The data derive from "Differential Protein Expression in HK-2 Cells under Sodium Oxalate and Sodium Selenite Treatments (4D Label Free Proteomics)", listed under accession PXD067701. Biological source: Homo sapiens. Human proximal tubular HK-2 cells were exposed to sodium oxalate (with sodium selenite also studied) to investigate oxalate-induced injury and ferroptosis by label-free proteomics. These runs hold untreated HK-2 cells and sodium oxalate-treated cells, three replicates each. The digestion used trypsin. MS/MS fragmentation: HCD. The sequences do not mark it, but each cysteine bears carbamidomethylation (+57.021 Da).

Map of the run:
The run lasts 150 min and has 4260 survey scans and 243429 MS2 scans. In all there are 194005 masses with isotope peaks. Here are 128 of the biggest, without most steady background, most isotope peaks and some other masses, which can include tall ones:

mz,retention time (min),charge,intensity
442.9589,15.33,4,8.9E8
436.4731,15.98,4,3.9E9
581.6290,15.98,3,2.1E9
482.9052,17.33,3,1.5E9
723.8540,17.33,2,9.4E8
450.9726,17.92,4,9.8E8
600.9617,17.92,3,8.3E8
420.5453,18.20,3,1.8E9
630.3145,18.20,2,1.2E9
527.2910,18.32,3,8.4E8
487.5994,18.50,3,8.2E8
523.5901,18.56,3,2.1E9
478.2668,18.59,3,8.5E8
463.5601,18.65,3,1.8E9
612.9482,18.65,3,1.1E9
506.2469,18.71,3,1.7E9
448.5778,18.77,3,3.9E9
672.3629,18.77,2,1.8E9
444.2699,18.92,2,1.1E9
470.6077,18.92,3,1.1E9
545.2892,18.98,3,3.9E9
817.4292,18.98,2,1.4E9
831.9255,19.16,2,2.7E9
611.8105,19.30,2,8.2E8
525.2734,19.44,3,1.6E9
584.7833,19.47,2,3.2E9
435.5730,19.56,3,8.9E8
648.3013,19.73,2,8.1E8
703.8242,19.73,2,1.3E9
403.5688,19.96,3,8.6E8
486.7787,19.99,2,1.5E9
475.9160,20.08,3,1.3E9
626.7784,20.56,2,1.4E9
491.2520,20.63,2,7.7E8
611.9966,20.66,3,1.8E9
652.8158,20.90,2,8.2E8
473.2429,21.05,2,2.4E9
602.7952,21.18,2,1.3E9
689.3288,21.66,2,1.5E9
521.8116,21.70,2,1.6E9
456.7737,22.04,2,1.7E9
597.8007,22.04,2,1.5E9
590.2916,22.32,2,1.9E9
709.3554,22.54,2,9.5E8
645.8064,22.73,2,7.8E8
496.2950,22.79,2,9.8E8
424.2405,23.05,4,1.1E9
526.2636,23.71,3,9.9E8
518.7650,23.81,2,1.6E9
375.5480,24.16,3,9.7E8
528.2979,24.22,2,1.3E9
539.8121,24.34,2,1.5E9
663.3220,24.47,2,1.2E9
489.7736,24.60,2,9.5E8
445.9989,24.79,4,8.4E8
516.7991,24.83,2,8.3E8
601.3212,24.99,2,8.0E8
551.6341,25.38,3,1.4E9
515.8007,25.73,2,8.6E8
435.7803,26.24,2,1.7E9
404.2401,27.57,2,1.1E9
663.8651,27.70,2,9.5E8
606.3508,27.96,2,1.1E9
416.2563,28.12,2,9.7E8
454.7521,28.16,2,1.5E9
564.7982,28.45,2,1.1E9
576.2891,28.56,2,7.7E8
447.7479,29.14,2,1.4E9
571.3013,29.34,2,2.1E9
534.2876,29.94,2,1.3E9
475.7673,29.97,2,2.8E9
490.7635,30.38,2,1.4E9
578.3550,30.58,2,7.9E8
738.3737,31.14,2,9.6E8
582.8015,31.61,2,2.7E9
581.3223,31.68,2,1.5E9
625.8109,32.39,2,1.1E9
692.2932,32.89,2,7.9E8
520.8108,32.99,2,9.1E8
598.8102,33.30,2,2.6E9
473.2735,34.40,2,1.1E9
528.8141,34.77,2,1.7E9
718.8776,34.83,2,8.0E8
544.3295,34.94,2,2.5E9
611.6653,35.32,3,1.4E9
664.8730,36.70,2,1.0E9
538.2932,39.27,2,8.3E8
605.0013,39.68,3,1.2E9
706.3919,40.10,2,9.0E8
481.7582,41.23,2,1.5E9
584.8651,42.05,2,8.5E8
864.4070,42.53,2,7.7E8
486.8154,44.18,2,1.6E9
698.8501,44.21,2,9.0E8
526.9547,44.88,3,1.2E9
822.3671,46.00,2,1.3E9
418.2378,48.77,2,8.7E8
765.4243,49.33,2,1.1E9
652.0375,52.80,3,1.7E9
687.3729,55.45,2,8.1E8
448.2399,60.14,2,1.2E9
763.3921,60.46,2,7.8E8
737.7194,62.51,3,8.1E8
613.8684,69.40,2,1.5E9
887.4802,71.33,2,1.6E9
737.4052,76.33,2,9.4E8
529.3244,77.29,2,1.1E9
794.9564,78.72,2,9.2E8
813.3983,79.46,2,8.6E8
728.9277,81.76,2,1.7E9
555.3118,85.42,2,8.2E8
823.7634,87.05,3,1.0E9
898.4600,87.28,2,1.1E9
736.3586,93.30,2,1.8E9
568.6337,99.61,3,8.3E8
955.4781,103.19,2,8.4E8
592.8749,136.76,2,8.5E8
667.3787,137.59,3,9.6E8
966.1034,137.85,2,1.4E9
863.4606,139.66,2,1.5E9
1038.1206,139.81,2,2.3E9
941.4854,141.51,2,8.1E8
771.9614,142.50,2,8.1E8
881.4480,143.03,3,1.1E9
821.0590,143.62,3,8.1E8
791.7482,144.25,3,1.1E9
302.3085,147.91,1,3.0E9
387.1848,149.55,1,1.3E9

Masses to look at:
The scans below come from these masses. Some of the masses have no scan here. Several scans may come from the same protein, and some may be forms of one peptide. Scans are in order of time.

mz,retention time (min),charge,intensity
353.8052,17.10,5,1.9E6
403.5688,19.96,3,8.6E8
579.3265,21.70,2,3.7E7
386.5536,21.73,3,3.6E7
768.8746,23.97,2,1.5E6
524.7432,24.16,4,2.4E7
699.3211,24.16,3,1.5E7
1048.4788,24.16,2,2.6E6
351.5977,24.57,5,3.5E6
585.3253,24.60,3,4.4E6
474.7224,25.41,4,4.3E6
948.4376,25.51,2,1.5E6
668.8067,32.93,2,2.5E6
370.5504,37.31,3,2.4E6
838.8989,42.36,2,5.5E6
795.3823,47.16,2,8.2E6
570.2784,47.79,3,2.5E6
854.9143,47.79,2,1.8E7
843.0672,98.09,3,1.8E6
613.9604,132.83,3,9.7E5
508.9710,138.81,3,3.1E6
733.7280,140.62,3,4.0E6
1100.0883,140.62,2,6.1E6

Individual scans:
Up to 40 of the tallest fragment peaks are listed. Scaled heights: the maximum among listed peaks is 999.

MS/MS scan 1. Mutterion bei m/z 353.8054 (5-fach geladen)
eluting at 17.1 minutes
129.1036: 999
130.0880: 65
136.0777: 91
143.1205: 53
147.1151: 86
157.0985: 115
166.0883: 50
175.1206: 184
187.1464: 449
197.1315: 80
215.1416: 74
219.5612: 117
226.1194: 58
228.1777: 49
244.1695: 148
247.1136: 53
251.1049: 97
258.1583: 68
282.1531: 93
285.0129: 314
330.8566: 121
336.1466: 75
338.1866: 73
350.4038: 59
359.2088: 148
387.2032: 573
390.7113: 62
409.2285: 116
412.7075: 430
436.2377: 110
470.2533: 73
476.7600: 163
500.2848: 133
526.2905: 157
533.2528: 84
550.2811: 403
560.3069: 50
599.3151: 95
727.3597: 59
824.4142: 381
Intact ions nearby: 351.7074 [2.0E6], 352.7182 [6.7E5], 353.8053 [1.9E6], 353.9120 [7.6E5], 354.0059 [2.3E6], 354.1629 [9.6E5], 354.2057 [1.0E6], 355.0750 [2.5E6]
Interpreted peaks:
ion	m/z
y1	175.1206
y4	470.2533
y6	727.3597
y7	824.4142
y7 2+	412.7075
y8 2+	476.7600
y9 2+	526.2905
b2	258.1583
b3	387.2032
b4	500.2848
a3	359.2088
precursor-NH3 5+	350.4038
Peptide call: RTEITIVKPQESAHR [very strong]
Protein: Septin-9 (SEPTIN9, Q9UHD8)

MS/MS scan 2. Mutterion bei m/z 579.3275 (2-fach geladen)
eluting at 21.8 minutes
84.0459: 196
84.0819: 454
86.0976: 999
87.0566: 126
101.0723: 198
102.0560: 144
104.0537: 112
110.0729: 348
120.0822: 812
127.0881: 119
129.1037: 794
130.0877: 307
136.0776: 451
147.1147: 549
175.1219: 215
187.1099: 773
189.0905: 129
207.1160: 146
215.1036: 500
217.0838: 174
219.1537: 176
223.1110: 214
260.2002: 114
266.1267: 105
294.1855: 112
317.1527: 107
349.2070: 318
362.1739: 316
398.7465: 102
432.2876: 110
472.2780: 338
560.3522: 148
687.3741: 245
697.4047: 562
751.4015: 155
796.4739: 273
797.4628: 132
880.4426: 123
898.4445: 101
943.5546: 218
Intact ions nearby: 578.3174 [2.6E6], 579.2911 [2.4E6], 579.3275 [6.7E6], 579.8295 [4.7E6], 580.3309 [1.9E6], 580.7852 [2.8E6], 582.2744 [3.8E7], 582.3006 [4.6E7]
Interpreted peaks:
ion	m/z
y1	147.1147
y2	260.2002
y4	432.2876
y5	560.3522
y6	697.4047
y6 2+	349.2070
y7	796.4739
y7 2+	398.7465
y8	943.5546
y8 2+	472.2780
b2	215.1036
b3	362.1739
b8	898.4445
y1-H2O	129.1037
y1-NH3	130.0877
b8-H2O	880.4426
a2	187.1099
internal-HQ	266.1267
imm. Q-NH3	84.0459
imm. K-NH3	84.0819
imm. L/I	86.0976
imm. Q	101.0723
imm. H	110.0729
imm. F	120.0822
Peptide call: DVFVHQTAIK [very strong]
Protein: Y-box-binding protein 1 (YBX1, P67809) (or a close relative)

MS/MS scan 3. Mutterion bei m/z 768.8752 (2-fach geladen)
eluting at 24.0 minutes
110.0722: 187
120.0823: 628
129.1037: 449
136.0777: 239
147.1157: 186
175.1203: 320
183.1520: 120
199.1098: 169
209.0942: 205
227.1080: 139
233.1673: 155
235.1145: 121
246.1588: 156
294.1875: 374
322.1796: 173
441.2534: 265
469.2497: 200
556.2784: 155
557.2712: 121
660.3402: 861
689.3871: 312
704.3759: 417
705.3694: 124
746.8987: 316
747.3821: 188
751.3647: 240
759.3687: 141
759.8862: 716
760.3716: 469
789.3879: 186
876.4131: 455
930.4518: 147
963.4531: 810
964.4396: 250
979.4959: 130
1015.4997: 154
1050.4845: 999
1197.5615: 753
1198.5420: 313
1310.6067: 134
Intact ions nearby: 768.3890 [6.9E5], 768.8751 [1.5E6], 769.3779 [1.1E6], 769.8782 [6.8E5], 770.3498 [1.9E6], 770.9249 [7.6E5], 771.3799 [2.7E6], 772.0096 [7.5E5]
Interpreted peaks:
ion	m/z
y1	175.1203
y2	246.1588
y6	660.3402
y7	789.3879
y8	876.4131
y9	963.4531
y10	1050.4845
y11	1197.5615
y12	1310.6067
b2	227.1080
b2-H2O	209.0942
b3-H2O	322.1796
b4-H2O	469.2497
b5-H2O	556.2784
a2	199.1098
precursor-NH3 2+	760.3716
imm. F	120.0823
Peptide call: EPIFSSSEPTSEAR [very strong]
Protein: Ubiquitin-associated domain-containing protein 2 (UBAC2, Q8NBM4)

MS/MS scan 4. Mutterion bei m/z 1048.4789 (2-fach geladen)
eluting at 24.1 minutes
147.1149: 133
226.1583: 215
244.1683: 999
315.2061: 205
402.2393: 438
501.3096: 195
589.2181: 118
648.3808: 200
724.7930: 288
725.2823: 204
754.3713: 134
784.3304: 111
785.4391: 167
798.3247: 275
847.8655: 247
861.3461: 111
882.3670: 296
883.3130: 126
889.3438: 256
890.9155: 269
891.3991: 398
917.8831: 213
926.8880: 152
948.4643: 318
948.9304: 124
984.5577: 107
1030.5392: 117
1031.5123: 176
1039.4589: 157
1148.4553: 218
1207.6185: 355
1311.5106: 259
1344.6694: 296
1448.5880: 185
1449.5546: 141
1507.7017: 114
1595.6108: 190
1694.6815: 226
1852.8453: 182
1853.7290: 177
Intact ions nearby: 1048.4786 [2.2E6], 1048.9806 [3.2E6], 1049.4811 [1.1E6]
Interpreted peaks:
ion	m/z
y1	147.1149
y2	244.1683
y3	315.2061
y4	402.2393
y5	501.3096
y6	648.3808
y7	785.4391
y10	1207.6185
y11	1344.6694
y12 2+	754.3713
y15 2+	890.9155
b6	589.2181
b8	889.3438
b10	1148.4553
b11	1311.5106
b12 2+	724.7930
b13 2+	798.3247
b14 2+	847.8655
b16 2+	926.8880
y2-H2O	226.1583
y9-NH3	1030.5392
b15-H2O 2+	882.3670
b16-H2O 2+	917.8831
a8	861.3461
Peptide call: AEDSGEYHCVYHFVSAPK [very strong]
Protein: Neuroplastin (NPTN, Q9Y639)

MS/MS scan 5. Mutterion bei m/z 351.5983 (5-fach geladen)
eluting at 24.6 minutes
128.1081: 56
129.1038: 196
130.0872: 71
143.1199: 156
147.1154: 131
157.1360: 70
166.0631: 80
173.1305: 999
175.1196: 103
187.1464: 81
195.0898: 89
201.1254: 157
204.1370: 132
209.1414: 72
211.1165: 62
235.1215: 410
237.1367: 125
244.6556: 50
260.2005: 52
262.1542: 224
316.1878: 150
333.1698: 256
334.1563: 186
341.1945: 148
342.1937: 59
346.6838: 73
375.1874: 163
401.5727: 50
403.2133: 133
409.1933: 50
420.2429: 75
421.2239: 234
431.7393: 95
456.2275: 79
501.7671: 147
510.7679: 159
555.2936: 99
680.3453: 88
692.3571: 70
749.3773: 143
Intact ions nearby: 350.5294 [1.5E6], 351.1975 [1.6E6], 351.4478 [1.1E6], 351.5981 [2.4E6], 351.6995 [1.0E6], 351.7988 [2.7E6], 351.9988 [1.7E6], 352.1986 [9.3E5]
Interpreted peaks:
ion	m/z
y1	147.1154
y2	204.1370
y9 2+	501.7671
y12 2+	692.3571
b5 2+	341.1945
y1-H2O	129.1038
y1-NH3	130.0872
a2	187.1464
Peptide call: TLRYFAGWADKIQGK [strong]
Protein: Retinaldehyde dehydrogenase 3 (ALDH1A3, P47895)

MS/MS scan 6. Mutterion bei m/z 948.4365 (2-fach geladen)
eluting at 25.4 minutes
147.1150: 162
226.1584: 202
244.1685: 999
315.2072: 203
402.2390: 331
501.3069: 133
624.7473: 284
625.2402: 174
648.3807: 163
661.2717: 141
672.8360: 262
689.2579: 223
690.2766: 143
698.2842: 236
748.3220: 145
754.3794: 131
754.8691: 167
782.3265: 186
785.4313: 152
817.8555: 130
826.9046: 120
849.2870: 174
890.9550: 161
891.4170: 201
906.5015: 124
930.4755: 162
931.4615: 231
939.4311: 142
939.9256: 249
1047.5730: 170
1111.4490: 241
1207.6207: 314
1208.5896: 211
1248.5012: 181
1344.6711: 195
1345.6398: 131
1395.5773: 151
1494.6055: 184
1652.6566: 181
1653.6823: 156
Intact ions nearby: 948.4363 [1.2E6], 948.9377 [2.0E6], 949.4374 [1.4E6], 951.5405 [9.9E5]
Compared with scan 4, the neutral mass is about 200.08 Da lighter. Shared peaks include that scan's y3, y4, y5, y6, y7, y10, y11 and y12 2+. Moved by the same mass, divided by the ion's charge: that scan's b8 to 689.2579 (b6 here), b12 2+ to 624.7473 (b10 2+ here), b13 2+ to 698.2842 (b11 2+ here).
Interpreted peaks:
ion	m/z
y1	147.1150
y2	244.1685
y3	315.2072
y4	402.2390
y5	501.3069
y6	648.3807
y7	785.4313
y9	1047.5730
y10	1207.6207
y11	1344.6711
y11 2+	672.8360
y12 2+	754.3794
b6	689.2579
b7	849.2870
b10	1248.5012
b10 2+	624.7473
b11	1395.5773
b11 2+	698.2842
b12	1494.6055
y2-H2O	226.1584
y8-H2O	930.4755
y8-NH3	931.4615
b13-H2O 2+	782.3265
b14-H2O 2+	817.8555
precursor-H2O 2+	939.4311
precursor-NH3 2+	939.9256
Peptide call: DSGEYHCVYHFVSAPK [very strong]
Protein: Neuroplastin (NPTN, Q9Y639)

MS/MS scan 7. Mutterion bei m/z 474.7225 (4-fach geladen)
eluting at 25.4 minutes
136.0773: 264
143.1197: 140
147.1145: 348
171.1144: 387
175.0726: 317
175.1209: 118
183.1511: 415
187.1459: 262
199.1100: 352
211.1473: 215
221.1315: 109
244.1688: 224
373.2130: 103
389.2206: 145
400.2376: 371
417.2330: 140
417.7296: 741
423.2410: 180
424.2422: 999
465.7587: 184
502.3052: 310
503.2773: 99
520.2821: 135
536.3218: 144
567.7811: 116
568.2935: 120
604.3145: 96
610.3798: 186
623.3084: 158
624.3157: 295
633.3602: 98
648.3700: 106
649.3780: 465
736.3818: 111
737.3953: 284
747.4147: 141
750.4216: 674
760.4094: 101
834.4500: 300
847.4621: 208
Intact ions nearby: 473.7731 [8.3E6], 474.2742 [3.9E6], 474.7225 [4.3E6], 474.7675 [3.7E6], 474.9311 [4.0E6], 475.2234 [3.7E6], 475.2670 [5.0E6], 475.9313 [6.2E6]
Interpreted peaks:
ion	m/z
y1	147.1145
y2	244.1688
y6	648.3700
a2	175.0726
imm. Y	136.0773
Peptide call: DSGEYHCVYHFVSAPK [very weak]
Protein: Neuroplastin (NPTN, Q9Y639), if the peptide is right

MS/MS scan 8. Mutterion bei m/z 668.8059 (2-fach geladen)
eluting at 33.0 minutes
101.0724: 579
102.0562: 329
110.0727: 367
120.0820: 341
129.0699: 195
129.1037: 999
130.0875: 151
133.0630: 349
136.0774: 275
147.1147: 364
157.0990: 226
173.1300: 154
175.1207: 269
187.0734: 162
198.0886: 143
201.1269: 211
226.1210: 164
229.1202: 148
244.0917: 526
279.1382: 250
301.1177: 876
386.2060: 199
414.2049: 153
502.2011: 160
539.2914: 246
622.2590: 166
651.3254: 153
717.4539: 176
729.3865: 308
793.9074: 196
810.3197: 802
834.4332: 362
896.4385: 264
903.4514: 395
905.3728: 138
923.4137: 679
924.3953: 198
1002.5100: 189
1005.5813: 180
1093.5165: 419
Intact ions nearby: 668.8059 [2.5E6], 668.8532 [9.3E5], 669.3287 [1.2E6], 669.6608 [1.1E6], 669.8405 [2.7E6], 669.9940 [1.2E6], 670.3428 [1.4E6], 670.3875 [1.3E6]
Interpreted peaks:
ion	m/z
y1	147.1147
y5	622.2590
y7	810.3197
y8	923.4137
y10	1093.5165
b2	244.0917
b3	301.1177
b4	414.2049
y1-H2O	129.1037
y1-NH3	130.0875
a4	386.2060
imm. Q	101.0724
imm. E	102.0562
Peptide call: DQGLLGMCEGEK [very strong]
Protein: Peptidyl-prolyl cis-trans isomerase FKBP2 (FKBP2, P26885)

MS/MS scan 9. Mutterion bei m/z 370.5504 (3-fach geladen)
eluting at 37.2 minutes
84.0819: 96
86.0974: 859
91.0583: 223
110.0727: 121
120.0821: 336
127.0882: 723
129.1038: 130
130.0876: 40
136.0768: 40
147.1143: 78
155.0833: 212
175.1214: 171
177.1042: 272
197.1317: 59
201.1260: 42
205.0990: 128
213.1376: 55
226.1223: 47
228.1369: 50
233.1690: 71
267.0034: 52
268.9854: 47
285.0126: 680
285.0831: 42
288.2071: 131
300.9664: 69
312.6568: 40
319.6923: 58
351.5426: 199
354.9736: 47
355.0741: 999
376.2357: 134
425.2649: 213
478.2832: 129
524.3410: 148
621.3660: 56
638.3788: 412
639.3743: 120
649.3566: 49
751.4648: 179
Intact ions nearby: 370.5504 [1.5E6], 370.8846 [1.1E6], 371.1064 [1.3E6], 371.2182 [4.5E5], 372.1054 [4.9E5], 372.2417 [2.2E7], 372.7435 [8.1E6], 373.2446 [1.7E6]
Interpreted peaks:
ion	m/z
y1	175.1214
y2	288.2071
y3	425.2649
y3 2+	213.1376
y4	524.3410
y5	638.3788
y5 2+	319.6923
y6	751.4648
y6 2+	376.2357
y8 2+	478.2832
y9 3+	351.5426
b2	155.0833
a2	127.0882
internal-GF-CO	177.1042
internal-GF	205.0990
internal-IN	228.1369
imm. L/I	86.0974
imm. H	110.0727
imm. F	120.0821
Peptide call: GPGFINVHLR [very strong]
Protein: Arginine--tRNA ligase, cytoplasmic (RARS1, P54136)

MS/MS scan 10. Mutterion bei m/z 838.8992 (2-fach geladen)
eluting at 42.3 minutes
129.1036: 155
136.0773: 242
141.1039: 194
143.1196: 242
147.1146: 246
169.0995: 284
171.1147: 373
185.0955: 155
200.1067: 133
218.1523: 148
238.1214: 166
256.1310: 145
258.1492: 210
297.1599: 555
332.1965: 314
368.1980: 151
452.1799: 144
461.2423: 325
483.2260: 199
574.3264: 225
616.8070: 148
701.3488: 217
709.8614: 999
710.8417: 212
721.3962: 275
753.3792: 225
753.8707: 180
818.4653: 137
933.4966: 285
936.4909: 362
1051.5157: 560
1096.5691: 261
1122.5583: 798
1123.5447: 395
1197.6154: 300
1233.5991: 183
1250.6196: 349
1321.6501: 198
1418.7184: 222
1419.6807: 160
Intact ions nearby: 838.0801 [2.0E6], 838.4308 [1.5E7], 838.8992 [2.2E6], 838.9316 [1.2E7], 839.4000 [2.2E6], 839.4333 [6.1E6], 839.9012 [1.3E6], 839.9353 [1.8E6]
Interpreted peaks:
ion	m/z
y1	147.1146
y8	818.4653
y9	933.4966
y10	1096.5691
y11	1197.6154
y1-H2O	129.1036
imm. Y	136.0773
Peptide call: SDGGYTYDTSDLAAIK [strong]
Protein: Arginine--tRNA ligase, cytoplasmic (RARS1, P54136)
Another precursor seems to contribute: GLSPAQADSQFLENAK/2 at m/z 838.43, with b2 171.1147, y2 218.1523, b3 258.1492, y3 332.1965, y4 461.2423, y5 574.3264, y6 721.3962, y8 936.4909, y9 1051.5157, y10 1122.5583, y11 1250.6196, y12 1321.6501

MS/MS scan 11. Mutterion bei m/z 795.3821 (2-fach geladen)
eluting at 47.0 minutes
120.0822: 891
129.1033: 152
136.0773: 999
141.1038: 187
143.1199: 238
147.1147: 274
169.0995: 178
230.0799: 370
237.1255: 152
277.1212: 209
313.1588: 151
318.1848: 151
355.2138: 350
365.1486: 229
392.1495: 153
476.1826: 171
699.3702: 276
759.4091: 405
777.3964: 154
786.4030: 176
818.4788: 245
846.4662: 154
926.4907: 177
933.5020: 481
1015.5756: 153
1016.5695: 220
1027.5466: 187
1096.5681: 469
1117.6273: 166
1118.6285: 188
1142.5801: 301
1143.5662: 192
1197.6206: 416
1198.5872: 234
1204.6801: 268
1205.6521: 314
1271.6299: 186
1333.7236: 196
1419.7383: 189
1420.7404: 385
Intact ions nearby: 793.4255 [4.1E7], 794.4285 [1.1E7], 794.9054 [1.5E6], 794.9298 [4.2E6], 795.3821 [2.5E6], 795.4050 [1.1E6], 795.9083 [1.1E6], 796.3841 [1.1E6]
Relative to scan 10, this peptide measures about 87.03 Da lighter. The peaks in common include scan 10's y1, y8, y9, y10 and y11.
Interpreted peaks:
ion	m/z
y1	147.1147
y8	818.4788
y9	933.5020
y10	1096.5681
y11	1197.6206
b3	230.0799
y1-H2O	129.1033
b5-H2O	476.1826
imm. Y	136.0773
Peptide call: DGGYTYDTSDLAAIK [strong]
Protein: Arginine--tRNA ligase, cytoplasmic (RARS1, P54136)

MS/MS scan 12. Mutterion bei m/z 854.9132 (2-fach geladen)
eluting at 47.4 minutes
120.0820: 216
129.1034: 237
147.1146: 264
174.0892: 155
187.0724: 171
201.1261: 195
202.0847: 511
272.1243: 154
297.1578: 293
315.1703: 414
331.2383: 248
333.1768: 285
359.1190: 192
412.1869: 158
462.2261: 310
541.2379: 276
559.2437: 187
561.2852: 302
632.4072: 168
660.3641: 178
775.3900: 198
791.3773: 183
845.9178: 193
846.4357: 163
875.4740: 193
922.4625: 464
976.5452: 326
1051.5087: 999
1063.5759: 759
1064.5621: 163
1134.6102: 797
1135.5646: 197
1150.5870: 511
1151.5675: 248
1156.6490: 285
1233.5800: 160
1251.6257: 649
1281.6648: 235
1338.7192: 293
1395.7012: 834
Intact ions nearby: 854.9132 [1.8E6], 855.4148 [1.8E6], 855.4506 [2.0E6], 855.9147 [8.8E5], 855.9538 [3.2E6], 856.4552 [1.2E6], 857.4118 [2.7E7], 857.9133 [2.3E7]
Interpreted peaks:
ion	m/z
y1	147.1146
y3	333.1768
y4	462.2261
y6	660.3641
y7	775.3900
y8	922.4625
y9	1051.5087
y10	1150.5870
y11	1251.6257
b3	272.1243
b6	559.2437
y3-H2O	315.1703
b6-H2O	541.2379
a2	129.1034
imm. F	120.0820
Peptide call: VGDGETVEFDVVEGEK [very strong]
Protein: Y-box-binding protein 1 (YBX1, P67809) (or a close relative)

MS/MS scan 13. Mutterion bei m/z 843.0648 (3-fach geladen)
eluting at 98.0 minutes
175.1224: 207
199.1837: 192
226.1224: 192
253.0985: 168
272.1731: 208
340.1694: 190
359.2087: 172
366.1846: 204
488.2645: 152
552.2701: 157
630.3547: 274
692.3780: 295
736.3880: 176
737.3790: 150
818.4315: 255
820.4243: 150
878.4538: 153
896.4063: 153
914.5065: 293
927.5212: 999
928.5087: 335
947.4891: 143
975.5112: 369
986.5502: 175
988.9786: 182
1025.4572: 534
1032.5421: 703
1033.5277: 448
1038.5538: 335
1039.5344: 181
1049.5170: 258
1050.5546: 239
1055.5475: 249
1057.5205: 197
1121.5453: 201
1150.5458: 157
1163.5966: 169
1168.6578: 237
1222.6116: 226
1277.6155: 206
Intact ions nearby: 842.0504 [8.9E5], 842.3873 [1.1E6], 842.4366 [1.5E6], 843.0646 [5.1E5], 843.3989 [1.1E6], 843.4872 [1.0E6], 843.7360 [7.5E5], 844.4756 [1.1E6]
Interpreted peaks:
ion	m/z
y1	175.1224
y2	272.1731
y3	359.2087
y6	692.3780
y7	878.4538
y8	975.5112
y8 2+	488.2645
y9	1032.5421
y10	1163.5966
y11	1277.6155
b2	253.0985
b3	366.1846
b4	552.2701
b7	896.4063
b8	1025.4572
Peptide call: DHIWSQEEPQNMGPWSFVSPR [strong]
Protein: 2-oxoadipate dehydrogenase complex component E1 (DHTKD1, Q96HY7)

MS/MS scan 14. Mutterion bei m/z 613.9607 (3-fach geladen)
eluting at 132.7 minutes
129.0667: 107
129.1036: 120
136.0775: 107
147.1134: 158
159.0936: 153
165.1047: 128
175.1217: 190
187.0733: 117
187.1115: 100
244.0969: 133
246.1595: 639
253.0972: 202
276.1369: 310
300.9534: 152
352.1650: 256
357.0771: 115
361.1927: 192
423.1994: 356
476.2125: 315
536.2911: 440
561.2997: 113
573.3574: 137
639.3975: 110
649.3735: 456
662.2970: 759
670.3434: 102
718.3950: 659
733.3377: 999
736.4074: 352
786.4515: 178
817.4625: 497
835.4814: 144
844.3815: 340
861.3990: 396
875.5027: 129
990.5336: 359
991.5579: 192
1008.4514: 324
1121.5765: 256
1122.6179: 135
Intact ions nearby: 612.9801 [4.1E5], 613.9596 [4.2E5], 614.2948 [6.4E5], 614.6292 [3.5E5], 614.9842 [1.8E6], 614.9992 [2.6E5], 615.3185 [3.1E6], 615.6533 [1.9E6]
Interpreted peaks:
ion	m/z
y1	147.1134
y6	786.4515
y8	990.5336
y9	1121.5765
y9 2+	561.2997
y11 2+	670.3434
b3	244.0969
y1-H2O	129.1036
Peptide call: GGEGAESMMGFFHELLK [strong]
Protein: 2-oxoadipate dehydrogenase complex component E1 (DHTKD1, Q96HY7)

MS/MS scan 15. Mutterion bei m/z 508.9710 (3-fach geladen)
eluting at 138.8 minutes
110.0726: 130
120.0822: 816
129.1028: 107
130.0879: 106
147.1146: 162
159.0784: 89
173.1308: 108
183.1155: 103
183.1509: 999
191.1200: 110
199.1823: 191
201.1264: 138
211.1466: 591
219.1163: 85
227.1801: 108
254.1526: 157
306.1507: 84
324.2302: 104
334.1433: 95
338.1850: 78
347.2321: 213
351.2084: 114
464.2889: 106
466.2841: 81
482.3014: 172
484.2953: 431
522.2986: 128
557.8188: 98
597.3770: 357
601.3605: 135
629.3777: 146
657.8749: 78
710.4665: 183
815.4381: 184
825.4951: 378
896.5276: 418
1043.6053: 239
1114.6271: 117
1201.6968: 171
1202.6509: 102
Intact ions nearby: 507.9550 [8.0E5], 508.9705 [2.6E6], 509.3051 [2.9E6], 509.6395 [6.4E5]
Interpreted peaks:
ion	m/z
y1	147.1146
y3	347.2321
y4	484.2953
y5	597.3770
y6	710.4665
y7	825.4951
y8	896.5276
y9	1043.6053
y9 2+	522.2986
y10	1114.6271
y10 2+	557.8188
y12 2+	657.8749
b2	211.1466
b3	324.2302
b5	482.3014
b6	629.3777
b8	815.4381
y1-H2O	129.1028
y1-NH3	130.0879
y4-H2O	466.2841
b5-H2O	464.2889
a2	183.1509
internal-SA	159.0784
internal-LS-CO	173.1308
internal-LS-H2O	183.1155
internal-AF-CO	191.1200
internal-LS	201.1264
internal-AF	219.1163
internal-FAD	334.1433
internal-IHS	338.1850
imm. H	110.0726
imm. F	120.0822
Peptide call: PLLSAFADIIHSLK [very strong]
Protein: Acyl-CoA (8-3)-desaturase (FADS1, O60427)

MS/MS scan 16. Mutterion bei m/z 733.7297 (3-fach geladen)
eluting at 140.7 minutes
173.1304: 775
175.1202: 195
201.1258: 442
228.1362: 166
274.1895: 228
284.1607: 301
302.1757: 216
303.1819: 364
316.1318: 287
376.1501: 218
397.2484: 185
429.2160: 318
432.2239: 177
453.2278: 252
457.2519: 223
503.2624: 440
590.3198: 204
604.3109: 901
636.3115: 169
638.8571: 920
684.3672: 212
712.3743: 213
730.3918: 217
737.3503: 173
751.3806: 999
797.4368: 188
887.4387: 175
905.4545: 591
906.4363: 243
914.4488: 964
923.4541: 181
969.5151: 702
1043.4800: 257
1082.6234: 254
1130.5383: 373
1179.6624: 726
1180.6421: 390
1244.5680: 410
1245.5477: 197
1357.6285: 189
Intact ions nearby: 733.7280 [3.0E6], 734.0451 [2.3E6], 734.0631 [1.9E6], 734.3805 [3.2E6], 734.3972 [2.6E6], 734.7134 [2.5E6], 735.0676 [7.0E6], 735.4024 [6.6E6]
Interpreted peaks:
ion	m/z
y3	457.2519
y5	684.3672
y8	969.5151
y10	1179.6624
y10 2+	590.3198
y11 2+	638.8571
b5	636.3115
b6	737.3503
b8	923.4541
b8-H2O	905.4545
Peptide call: FPDYLTVSPPIGDLQVFYK [strong]
Protein: Arginine--tRNA ligase, cytoplasmic (RARS1, P54136)
Another precursor seems to contribute: TVTIWEIINSEYFTAEQR/3 at m/z 734.05, with y1 175.1202, b2 201.1258, b3 302.1757, y2 303.1819, y3 432.2239, y4 503.2624, y5 604.3109, y6 751.3806, y7 914.4488, y10 1244.5680

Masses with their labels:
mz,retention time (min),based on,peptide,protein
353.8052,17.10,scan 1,RTEITIVKPQESAHR,SEPTIN9
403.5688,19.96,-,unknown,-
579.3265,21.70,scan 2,DVFVHQTAIK,YBX1 (or a close relative)
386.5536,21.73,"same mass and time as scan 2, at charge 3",DVFVHQTAIK,YBX1 (or a close relative)
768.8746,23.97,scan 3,EPIFSSSEPTSEAR,UBAC2
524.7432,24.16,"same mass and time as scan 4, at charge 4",AEDSGEYHCVYHFVSAPK,NPTN
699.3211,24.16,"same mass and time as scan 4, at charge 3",AEDSGEYHCVYHFVSAPK,NPTN
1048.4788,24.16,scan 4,AEDSGEYHCVYHFVSAPK,NPTN
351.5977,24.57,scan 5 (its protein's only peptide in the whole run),TLRYFAGWADKIQGK,ALDH1A3 (rests on one peptide)
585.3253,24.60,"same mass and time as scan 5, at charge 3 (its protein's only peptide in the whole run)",TLRYFAGWADKIQGK,ALDH1A3 (rests on one peptide)
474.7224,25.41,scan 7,DSGEYHCVYHFVSAPK (only a guess),"NPTN, if the peptide is right"
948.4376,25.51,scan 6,DSGEYHCVYHFVSAPK,NPTN
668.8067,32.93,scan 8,DQGLLGMCEGEK,FKBP2
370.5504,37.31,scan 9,GPGFINVHLR,RARS1
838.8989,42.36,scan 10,SDGGYTYDTSDLAAIK,RARS1
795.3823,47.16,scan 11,DGGYTYDTSDLAAIK,RARS1
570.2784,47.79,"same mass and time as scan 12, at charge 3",VGDGETVEFDVVEGEK,YBX1 (or a close relative)
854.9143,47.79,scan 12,VGDGETVEFDVVEGEK,YBX1 (or a close relative)
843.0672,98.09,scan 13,DHIWSQEEPQNMGPWSFVSPR,DHTKD1
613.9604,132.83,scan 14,GGEGAESMMGFFHELLK,DHTKD1
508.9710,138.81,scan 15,PLLSAFADIIHSLK,FADS1
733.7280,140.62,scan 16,FPDYLTVSPPIGDLQVFYK,RARS1
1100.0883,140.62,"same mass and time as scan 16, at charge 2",FPDYLTVSPPIGDLQVFYK,RARS1

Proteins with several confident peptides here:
- Scans 2 and 12: 2 peptides of Y-box-binding protein 1 (YBX1, P67809). These scans cover residues 83-92 and 103-118 of its 324 residues. Each could also come from a close relative.
- Scans 4 and 6: 2 peptides of Neuroplastin (NPTN, Q9Y639). These scans cover residues 210-227 of its 398 residues. Scan 7 may belong here too.
- Scans 9, 10, 11 and 16: 4 peptides of Arginine--tRNA ligase, cytoplasmic (RARS1, P54136). These scans cover residues 158-167, 256-274 and 378-393 of its 660 residues.
- Scans 13 and 14: 2 peptides of 2-oxoadipate dehydrogenase complex component E1 (DHTKD1, Q96HY7). These scans cover residues 191-207 and 858-878 of its 919 residues.